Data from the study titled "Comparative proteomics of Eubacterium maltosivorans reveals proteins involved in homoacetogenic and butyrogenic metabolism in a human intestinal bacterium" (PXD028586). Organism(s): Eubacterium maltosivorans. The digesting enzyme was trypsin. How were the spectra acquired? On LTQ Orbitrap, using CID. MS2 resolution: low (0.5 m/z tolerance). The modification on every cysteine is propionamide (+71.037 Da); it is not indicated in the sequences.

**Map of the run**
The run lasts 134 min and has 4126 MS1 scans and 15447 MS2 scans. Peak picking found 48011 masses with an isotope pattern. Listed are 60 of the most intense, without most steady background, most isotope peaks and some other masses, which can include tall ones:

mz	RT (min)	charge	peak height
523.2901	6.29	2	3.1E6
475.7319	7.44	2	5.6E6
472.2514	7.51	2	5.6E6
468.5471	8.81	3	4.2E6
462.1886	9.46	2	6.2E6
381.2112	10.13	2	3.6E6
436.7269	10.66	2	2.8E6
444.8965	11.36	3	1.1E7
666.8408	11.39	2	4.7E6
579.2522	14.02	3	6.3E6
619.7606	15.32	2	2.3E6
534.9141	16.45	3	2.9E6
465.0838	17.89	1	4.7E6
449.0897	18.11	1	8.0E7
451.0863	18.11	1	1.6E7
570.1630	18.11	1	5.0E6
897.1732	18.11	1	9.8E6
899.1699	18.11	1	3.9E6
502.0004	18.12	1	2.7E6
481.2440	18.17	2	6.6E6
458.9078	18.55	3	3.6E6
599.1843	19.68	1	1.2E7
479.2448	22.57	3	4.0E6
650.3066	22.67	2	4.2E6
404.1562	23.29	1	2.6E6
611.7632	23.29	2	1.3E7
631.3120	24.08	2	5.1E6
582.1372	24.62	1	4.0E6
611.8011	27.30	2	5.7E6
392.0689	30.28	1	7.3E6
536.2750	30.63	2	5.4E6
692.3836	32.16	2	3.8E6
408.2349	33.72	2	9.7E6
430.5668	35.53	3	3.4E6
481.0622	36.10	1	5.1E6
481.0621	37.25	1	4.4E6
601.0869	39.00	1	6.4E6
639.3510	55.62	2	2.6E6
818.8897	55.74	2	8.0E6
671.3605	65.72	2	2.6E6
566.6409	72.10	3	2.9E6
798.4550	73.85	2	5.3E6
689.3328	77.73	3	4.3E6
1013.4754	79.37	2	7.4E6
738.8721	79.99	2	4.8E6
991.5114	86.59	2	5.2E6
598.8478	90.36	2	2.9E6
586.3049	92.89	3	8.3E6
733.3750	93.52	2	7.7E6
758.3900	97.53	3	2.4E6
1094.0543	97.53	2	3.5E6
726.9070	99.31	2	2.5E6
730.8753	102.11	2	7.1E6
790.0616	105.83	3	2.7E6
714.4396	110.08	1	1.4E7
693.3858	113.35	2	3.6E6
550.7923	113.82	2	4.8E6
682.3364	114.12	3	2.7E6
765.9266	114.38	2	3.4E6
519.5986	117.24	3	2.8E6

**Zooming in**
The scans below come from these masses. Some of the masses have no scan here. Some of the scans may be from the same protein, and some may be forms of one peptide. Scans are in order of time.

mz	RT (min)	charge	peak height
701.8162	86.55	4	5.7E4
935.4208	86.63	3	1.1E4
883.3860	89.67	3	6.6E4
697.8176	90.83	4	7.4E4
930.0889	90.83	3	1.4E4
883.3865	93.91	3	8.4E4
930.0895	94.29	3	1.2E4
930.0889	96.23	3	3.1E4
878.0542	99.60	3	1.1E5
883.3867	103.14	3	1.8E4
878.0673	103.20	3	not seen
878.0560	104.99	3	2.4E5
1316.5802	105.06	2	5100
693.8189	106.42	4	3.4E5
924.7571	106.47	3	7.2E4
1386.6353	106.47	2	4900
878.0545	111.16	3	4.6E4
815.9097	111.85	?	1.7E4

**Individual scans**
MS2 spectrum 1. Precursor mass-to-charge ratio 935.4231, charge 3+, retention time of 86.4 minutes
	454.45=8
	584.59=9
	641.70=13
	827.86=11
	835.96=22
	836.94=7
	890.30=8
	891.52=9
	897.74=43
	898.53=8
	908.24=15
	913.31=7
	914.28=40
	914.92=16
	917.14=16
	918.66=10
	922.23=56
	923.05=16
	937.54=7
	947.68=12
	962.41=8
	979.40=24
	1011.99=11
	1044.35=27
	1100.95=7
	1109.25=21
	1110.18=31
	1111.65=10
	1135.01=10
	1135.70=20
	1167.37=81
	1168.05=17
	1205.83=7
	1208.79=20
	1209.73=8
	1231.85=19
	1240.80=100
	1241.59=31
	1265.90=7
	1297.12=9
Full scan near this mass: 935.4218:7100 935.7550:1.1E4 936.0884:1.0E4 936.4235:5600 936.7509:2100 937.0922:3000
Marked peaks:
- y8++, 454.45
- y5+, 584.59
- y15++, 835.96
- y24+++, 897.74
- y17++, 922.23
- b9+, 962.41
- y18++, 979.40
- y19++, 1044.35
- y21++, 1167.37
- y22++, 1240.80
- y23++, 1297.12
Likeliest peptide: GGPIFDMEDGDM[+15.9949]EIGM[+15.9949]GIHGEPGVRR - strong
Source protein: Dihydroxyacetone kinase subunit DhaK (CPZ25_014550, A0A4P9CD33)

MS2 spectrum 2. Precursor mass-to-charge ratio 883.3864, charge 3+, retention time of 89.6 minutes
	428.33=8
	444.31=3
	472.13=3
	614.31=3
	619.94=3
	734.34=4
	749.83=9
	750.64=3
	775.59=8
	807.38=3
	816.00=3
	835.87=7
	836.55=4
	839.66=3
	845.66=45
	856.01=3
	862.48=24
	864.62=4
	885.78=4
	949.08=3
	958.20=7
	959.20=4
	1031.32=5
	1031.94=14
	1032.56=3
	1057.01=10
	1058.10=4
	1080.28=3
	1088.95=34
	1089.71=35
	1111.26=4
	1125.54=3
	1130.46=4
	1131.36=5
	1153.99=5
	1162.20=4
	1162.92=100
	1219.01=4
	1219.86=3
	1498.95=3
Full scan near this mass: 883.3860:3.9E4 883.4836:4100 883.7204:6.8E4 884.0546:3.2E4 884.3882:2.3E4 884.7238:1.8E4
Compared with scan 1, the neutral mass is about 156.11 Da lighter. Shifted by that mass, divided by the ion's charge: scan 1's y5+ to 428.33 (y4+ here), y21++ to 1088.95 (y20++ here), y22++ to 1162.92 (y21++ here), y23++ to 1219.01 (y22++ here), y24+++ to 845.66 (y23+++ here).
Marked peaks:
- y4+, 428.33
- a5+, 444.31
- b5+, 472.13
- y6+, 614.31
- y12++, 619.94
- b7+, 734.34
- y14++, 749.83
- y21+++, 775.59
- y16++, 835.87
- y23+++, 845.66
- y18++, 958.20
- y20++, 1088.95
- b21++, 1111.26
- y11+, 1125.54
- y21++, 1162.92
- y22++, 1219.01
- y14+, 1498.95
Likeliest peptide: GGPIFDM[+15.9949]EDGDMEIGM[+15.9949]GIHGEPGVR - strong
Source protein: Dihydroxyacetone kinase subunit DhaK (CPZ25_014550, A0A4P9CD33)

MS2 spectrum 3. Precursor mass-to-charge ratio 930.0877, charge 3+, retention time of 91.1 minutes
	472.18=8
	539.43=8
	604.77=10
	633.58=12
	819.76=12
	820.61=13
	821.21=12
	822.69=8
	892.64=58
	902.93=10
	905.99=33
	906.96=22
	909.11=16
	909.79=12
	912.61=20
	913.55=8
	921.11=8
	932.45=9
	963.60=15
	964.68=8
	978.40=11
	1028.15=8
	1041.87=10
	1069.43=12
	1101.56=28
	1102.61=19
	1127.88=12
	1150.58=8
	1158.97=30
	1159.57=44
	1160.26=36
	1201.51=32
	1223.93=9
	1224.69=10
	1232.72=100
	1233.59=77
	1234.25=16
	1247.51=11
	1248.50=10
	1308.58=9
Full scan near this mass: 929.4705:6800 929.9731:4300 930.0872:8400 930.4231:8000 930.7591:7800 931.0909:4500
Against scan 2, the neutral mass is about 140.10 Da heavier. The peaks in common include that scan's b5+. Moved by the same mass, divided by the ion's charge: scan 2's y14++ to 819.76 (y15++ here), y16++ to 905.99 (y17++ here), y18++ to 1028.15 (y19++ here), y20++ to 1158.97 (y21++ here), y21++ to 1232.72 (y22++ here).
Marked peaks:
- b5+, 472.18
- y10++, 539.43
- y11++ or y17+++, 604.77
- y12++, 633.58
- y15++, 819.76
- y17++, 905.99
- b18-H2O++, 932.45
- y18++, 963.60
- b9+, 978.40
- y19++, 1028.15
- y20++, 1101.56
- y21++, 1158.97
- y22++, 1232.72
Likeliest peptide: GGPIFDM[+15.9949]EDGDMEIGMGIHGEPGVRR - strong
Source protein: Dihydroxyacetone kinase subunit DhaK (CPZ25_014550, A0A4P9CD33)

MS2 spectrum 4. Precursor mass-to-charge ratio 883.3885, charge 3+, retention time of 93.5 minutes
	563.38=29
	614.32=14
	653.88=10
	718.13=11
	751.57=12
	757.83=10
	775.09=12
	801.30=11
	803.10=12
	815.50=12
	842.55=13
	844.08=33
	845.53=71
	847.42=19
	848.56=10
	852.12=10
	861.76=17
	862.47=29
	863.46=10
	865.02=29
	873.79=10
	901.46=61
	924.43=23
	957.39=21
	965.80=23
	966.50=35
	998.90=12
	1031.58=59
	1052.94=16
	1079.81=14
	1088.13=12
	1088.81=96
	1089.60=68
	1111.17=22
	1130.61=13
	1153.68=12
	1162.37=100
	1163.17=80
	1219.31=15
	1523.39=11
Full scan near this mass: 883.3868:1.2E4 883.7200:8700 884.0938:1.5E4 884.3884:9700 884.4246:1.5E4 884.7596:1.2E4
The same precursor as scan 2, but 4 min later. A modification may sit on another residue here, which would move the fragments between the two sites. Recurring here: that scan's b21++, y6+, y20++, y22++ and y23+++.
Marked peaks:
- y11++ or y16+++, 563.38
- y6+, 614.32
- b7+, 718.13
- y7+, 751.57
- y14++, 757.83
- y15++, 815.50
- y16++, 844.08
- y23+++, 845.53
- b8+ or y8-NH3+, 847.42
- y17++, 901.46
- y18++, 965.80
- y19++, 1031.58
- y20++, 1088.81
- b21++, 1111.17
- y21-H2O++, 1153.68
- y21++, 1162.37
- y22++, 1219.31
Likeliest peptide: GGPIFDMEDGDM[+15.9949]EIGM[+15.9949]GIHGEPGVR - very strong
Source protein: Dihydroxyacetone kinase subunit DhaK (CPZ25_014550, A0A4P9CD33)

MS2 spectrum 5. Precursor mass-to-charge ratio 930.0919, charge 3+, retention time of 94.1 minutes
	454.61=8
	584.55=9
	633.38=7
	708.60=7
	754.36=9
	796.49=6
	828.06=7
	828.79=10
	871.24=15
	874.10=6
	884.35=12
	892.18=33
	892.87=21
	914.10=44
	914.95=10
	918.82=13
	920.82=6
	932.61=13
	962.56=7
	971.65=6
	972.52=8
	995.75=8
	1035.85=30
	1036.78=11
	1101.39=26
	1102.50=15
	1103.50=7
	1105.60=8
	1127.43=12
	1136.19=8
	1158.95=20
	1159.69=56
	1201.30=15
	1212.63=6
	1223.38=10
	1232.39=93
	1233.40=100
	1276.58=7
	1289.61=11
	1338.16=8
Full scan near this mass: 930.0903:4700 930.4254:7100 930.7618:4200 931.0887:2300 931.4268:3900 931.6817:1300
Same precursor as scan 3, but 3 min later. A modification may sit on another residue here, which would move the fragments between the two sites. The peaks in common include that scan's y12++, y20++, y21++ and y22++.
Marked peaks:
- y5+, 584.55
- y12++, 633.38
- y14++, 754.36
- y15++, 828.06
- y24+++, 892.18
- y17++, 914.10
- b18-H2O++, 932.61
- y18++, 971.65
- y19++, 1035.85
- y20++, 1101.39
- y21++, 1158.95
- y22++, 1232.39
Likeliest peptide: GGPIFDMEDGDM[+15.9949]EIGMGIHGEPGVRR - strong / GGPIFDMEDGDMEIGM[+15.9949]GIHGEPGVRR - very weak
Source protein: Dihydroxyacetone kinase subunit DhaK (CPZ25_014550, A0A4P9CD33)

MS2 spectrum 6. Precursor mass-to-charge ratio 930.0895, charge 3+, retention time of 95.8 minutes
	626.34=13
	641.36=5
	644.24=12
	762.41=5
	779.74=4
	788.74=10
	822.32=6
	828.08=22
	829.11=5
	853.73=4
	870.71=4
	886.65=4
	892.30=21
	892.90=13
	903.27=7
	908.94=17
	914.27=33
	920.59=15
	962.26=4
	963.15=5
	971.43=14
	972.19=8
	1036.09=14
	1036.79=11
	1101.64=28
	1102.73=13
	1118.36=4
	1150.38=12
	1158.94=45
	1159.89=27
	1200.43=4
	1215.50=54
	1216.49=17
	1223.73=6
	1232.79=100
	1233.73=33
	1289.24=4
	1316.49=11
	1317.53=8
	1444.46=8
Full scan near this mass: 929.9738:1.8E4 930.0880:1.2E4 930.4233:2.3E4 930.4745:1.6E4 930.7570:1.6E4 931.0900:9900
Same precursor as scan 3, but 5 min later. A modification may sit on another residue here, which would move the fragments between the two sites. Shared peaks include scan 3's y20++, y21++ and y22++.
Marked peaks:
- y12++, 641.36
- y14++, 762.41
- y22+++, 822.32
- y15++, 828.08
- y24+++, 892.30
- y17++, 914.27
- b9+, 962.26
- y18++, 971.43
- y19++, 1036.09
- y20++, 1101.64
- y21++, 1158.94
- y22-H2O++, 1223.73
- y22++, 1232.79
- y23++, 1289.24
Likeliest peptide: GGPIFDMEDGDMEIGM[+15.9949]GIHGEPGVRR - moderate / GGPIFDMEDGDM[+15.9949]EIGMGIHGEPGVRR - very weak
Source protein: Dihydroxyacetone kinase subunit DhaK (CPZ25_014550, A0A4P9CD33)

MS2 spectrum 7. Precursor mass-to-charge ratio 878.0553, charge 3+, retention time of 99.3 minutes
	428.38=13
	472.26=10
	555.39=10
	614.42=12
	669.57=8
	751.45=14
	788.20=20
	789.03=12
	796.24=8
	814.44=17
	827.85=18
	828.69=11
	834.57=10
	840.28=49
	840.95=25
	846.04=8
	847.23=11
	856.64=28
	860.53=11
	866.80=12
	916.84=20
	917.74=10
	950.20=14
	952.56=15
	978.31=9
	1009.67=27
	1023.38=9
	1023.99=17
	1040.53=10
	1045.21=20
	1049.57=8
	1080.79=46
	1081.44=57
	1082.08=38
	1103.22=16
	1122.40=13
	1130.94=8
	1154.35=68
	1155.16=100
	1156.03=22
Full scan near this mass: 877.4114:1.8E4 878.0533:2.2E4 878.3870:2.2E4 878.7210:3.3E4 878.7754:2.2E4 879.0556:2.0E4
Against scan 2, the neutral mass is about 15.99 Da lighter. Recurring here: scan 2's b5+, y4+ and y6+. Moved by the same mass, divided by the ion's charge: scan 2's b21++ to 1103.22, y16++ to 827.85, y18++ to 950.20, y20++ to 1081.44, y23+++ to 840.28.
Marked peaks:
- y4+, 428.38
- b5+, 472.26
- y11++, 555.39
- y6+, 614.42
- y7+, 751.45
- y16++, 827.85
- y23+++, 840.28
- b16++, 856.64
- y18++, 950.20
- b9+, 978.31
- y19++, 1023.38
- y20++, 1081.44
- b21++, 1103.22
- y21++, 1154.35
Likeliest peptide: GGPIFDM[+15.9949]EDGDMEIGMGIHGEPGVR - strong
Source protein: Dihydroxyacetone kinase subunit DhaK (CPZ25_014550, A0A4P9CD33)

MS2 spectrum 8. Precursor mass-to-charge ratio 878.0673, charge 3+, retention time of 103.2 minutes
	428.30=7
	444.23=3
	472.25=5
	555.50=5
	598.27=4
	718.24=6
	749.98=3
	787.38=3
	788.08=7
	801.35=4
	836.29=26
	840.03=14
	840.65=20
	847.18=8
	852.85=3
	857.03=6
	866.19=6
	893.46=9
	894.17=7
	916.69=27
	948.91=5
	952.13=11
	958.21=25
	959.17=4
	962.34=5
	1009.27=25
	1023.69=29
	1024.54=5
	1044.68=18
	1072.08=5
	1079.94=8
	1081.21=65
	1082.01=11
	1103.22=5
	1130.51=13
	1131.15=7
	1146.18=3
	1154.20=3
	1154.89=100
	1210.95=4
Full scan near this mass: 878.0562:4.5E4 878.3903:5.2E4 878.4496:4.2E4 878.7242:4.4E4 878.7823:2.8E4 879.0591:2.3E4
The same precursor as scan 7, but 4 min later. A modification may sit on another residue here, which would move the fragments between the two sites. Shared peaks include that scan's b5+, b21++, y4+, y19++, y20++ and y23+++.
Marked peaks:
- y4+, 428.30
- a5+, 444.23
- b5+, 472.25
- b7+, 718.24
- y14++, 749.98
- y16++, 836.29
- y23+++, 840.03
- y17++, 893.46
- y18-H2O++, 948.91
- y18++, 958.21
- b9+, 962.34
- y19++, 1023.69
- y20++, 1081.21
- b21++, 1103.22
- y21++, 1154.89
- y22++, 1210.95
Likeliest peptide: GGPIFDMEDGDM[+15.9949]EIGMGIHGEPGVR - moderate / GGPIFDMEDGDMEIGM[+15.9949]GIHGEPGVR - very weak
Source protein: Dihydroxyacetone kinase subunit DhaK (CPZ25_014550, A0A4P9CD33)

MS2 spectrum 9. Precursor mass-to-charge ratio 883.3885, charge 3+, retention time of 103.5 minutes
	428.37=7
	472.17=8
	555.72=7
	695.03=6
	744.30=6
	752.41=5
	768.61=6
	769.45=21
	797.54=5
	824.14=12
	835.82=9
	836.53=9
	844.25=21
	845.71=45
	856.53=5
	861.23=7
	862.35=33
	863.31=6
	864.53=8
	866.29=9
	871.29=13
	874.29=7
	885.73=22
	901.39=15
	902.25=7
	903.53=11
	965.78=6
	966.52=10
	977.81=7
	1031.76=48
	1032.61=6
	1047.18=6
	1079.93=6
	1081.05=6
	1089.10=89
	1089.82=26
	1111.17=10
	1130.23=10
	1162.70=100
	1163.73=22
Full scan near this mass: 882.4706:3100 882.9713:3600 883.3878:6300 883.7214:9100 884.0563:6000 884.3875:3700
The same precursor as scan 4, but 10 min later. Shared peaks include that scan's b21++, y16++, y17++, y19++, y20++, y21++ and y23+++.
Marked peaks:
- y4+, 428.37
- b5+, 472.17
- y16++, 844.25
- y23+++, 845.71
- y17++, 901.39
- y9-H2O+, 903.53
- y19++, 1031.76
- y20++, 1089.10
- b21++, 1111.17
- y21++, 1162.70
Likeliest peptide: GGPIFDMEDGDM[+15.9949]EIGM[+15.9949]GIHGEPGVR - moderate / GGPIFDM[+15.9949]EDGDM[+15.9949]EIGMGIHGEPGVR - very weak
Source protein: Dihydroxyacetone kinase subunit DhaK (CPZ25_014550, A0A4P9CD33)

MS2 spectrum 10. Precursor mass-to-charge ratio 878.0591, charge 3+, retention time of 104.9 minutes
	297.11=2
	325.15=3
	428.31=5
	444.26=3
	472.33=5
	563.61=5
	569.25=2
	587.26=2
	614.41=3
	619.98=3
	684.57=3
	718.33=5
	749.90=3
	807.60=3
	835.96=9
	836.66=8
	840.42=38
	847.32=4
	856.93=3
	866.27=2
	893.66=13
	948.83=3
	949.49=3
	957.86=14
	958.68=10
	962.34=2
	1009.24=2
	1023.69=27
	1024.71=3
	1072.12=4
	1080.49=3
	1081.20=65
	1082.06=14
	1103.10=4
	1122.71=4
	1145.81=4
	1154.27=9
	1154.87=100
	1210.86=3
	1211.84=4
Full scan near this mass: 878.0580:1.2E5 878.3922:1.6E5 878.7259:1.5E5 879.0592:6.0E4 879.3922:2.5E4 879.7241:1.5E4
Same precursor as scan 7, but 6 min later. A modification may sit on another residue here, which would move the fragments between the two sites. The peaks in common include that scan's b5+, b21++, y4+, y6+, y19++, y20++ and y23+++.
Marked peaks:
- b4+, 325.15
- y4+, 428.31
- a5+, 444.26
- b5+, 472.33
- b6-H2O+, 569.25
- b6+, 587.26
- y6+, 614.41
- y12++, 619.98
- y13++, 684.57
- b7+, 718.33
- y14++, 749.90
- y15++, 807.60
- y16++, 835.96
- y23+++, 840.42
- y17++, 893.66
- y18++, 957.86
- b9+, 962.34
- y19++, 1023.69
- y20++, 1081.20
- b21++, 1103.10
- y21++, 1154.87
Likeliest peptide: GGPIFDMEDGDMEIGM[+15.9949]GIHGEPGVR - strong
Source protein: Dihydroxyacetone kinase subunit DhaK (CPZ25_014550, A0A4P9CD33)

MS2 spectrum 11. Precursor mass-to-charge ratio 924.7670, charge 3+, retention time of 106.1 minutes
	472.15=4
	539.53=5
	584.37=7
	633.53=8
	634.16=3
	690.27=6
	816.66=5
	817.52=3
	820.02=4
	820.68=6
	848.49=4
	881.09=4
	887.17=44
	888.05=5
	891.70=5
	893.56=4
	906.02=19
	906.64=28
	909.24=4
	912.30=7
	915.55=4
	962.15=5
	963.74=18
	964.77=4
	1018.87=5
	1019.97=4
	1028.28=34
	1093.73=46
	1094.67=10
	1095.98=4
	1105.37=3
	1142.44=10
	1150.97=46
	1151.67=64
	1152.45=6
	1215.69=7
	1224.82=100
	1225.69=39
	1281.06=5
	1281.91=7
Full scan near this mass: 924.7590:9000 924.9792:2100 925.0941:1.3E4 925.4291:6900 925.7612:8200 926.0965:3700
Relative to scan 3, the neutral mass is about 15.96 Da lighter. The peaks in common include that scan's b5+, y10++, y15++, y18++ and y19++. Moved by the same mass, divided by the ion's charge: scan 3's y20++ to 1093.73, y21++ to 1150.97, y22++ to 1224.82.
Marked peaks:
- b5+, 472.15
- y10++, 539.53
- y5+, 584.37
- y15++, 820.02
- y24+++, 887.17
- y17++ or y25+++, 906.02
- y18++, 963.74
- y19++, 1028.28
- y20++, 1093.73
- y21-H2O++ or y21-NH3++, 1142.44
- y21++, 1150.97
- y22++, 1224.82
- y23++, 1281.06
Likeliest peptide: GGPIFDMEDGDMEIGMGIHGEPGVRR - strong
Source protein: Dihydroxyacetone kinase subunit DhaK (CPZ25_014550, A0A4P9CD33)

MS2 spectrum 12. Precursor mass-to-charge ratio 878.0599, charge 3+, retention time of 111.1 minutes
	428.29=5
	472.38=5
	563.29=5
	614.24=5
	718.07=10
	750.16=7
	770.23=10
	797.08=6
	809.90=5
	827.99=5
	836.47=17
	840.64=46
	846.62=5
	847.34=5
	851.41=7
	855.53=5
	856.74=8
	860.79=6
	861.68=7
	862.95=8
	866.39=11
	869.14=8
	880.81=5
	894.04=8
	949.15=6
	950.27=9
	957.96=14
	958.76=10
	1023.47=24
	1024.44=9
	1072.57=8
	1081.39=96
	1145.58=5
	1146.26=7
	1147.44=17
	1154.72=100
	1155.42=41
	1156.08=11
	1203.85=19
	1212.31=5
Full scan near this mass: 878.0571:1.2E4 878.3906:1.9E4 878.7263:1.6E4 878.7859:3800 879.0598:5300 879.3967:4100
Same precursor as scan 10, but 6 min later. The peaks in common include that scan's b5+, y4+, y6+, y14++, y18++, y19++, y20++ and y21++.
Marked peaks:
- y4+, 428.29
- b5+, 472.38
- y11++, 563.29
- y6+, 614.24
- y14++, 750.16
- y21+++, 770.23
- b16++, 856.74
- y18++, 957.96
- y19++, 1023.47
- y20++, 1081.39
- y21-H2O++, 1145.58
- y21++, 1154.72
Likeliest peptide: GGPIFDMEDGDMEIGM[+15.9949]GIHGEPGVR - moderate / GGPIFDMEDGDM[+15.9949]EIGMGIHGEPGVR - very weak
Source protein: Dihydroxyacetone kinase subunit DhaK (CPZ25_014550, A0A4P9CD33)

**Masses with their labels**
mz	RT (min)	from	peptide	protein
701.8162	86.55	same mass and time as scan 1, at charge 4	GGPIFDMEDGDM[+15.9949]EIGM[+15.9949]GIHGEPGVRR	Dihydroxyacetone kinase subunit DhaK (A0A4P9CD33)
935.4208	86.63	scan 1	GGPIFDMEDGDM[+15.9949]EIGM[+15.9949]GIHGEPGVRR	Dihydroxyacetone kinase subunit DhaK (A0A4P9CD33)
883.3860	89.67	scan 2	GGPIFDM[+15.9949]EDGDMEIGM[+15.9949]GIHGEPGVR	Dihydroxyacetone kinase subunit DhaK (A0A4P9CD33)
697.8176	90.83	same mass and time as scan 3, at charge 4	GGPIFDM[+15.9949]EDGDMEIGMGIHGEPGVRR	Dihydroxyacetone kinase subunit DhaK (A0A4P9CD33)
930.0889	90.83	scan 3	GGPIFDM[+15.9949]EDGDMEIGMGIHGEPGVRR	Dihydroxyacetone kinase subunit DhaK (A0A4P9CD33)
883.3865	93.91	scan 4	GGPIFDMEDGDM[+15.9949]EIGM[+15.9949]GIHGEPGVR	Dihydroxyacetone kinase subunit DhaK (A0A4P9CD33)
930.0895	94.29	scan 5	GGPIFDMEDGDM[+15.9949]EIGMGIHGEPGVRR (site uncertain)	Dihydroxyacetone kinase subunit DhaK (A0A4P9CD33)
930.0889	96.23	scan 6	GGPIFDMEDGDMEIGM[+15.9949]GIHGEPGVRR (site uncertain)	Dihydroxyacetone kinase subunit DhaK (A0A4P9CD33)
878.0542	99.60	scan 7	GGPIFDM[+15.9949]EDGDMEIGMGIHGEPGVR	Dihydroxyacetone kinase subunit DhaK (A0A4P9CD33)
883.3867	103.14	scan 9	GGPIFDMEDGDM[+15.9949]EIGM[+15.9949]GIHGEPGVR (site uncertain)	Dihydroxyacetone kinase subunit DhaK (A0A4P9CD33)
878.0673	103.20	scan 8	GGPIFDMEDGDM[+15.9949]EIGMGIHGEPGVR (site uncertain)	Dihydroxyacetone kinase subunit DhaK (A0A4P9CD33)
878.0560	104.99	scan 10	GGPIFDMEDGDMEIGM[+15.9949]GIHGEPGVR	Dihydroxyacetone kinase subunit DhaK (A0A4P9CD33)
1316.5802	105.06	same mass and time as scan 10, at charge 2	GGPIFDMEDGDMEIGM[+15.9949]GIHGEPGVR	Dihydroxyacetone kinase subunit DhaK (A0A4P9CD33)
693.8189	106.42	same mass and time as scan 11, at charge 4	GGPIFDMEDGDMEIGMGIHGEPGVRR	Dihydroxyacetone kinase subunit DhaK (A0A4P9CD33)
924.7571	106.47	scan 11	GGPIFDMEDGDMEIGMGIHGEPGVRR	Dihydroxyacetone kinase subunit DhaK (A0A4P9CD33)
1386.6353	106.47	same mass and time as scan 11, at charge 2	GGPIFDMEDGDMEIGMGIHGEPGVRR	Dihydroxyacetone kinase subunit DhaK (A0A4P9CD33)
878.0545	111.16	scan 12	GGPIFDMEDGDMEIGM[+15.9949]GIHGEPGVR (site uncertain)	Dihydroxyacetone kinase subunit DhaK (A0A4P9CD33)
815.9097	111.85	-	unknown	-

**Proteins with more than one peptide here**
- Scans 1, 2, 3, 4, 5, 6, 7, 8, 9, 10, 11 and 12: 2 peptides of Dihydroxyacetone kinase subunit DhaK (CPZ25_014550, A0A4P9CD33). These scans cover residues 204-229 of its 336 residues.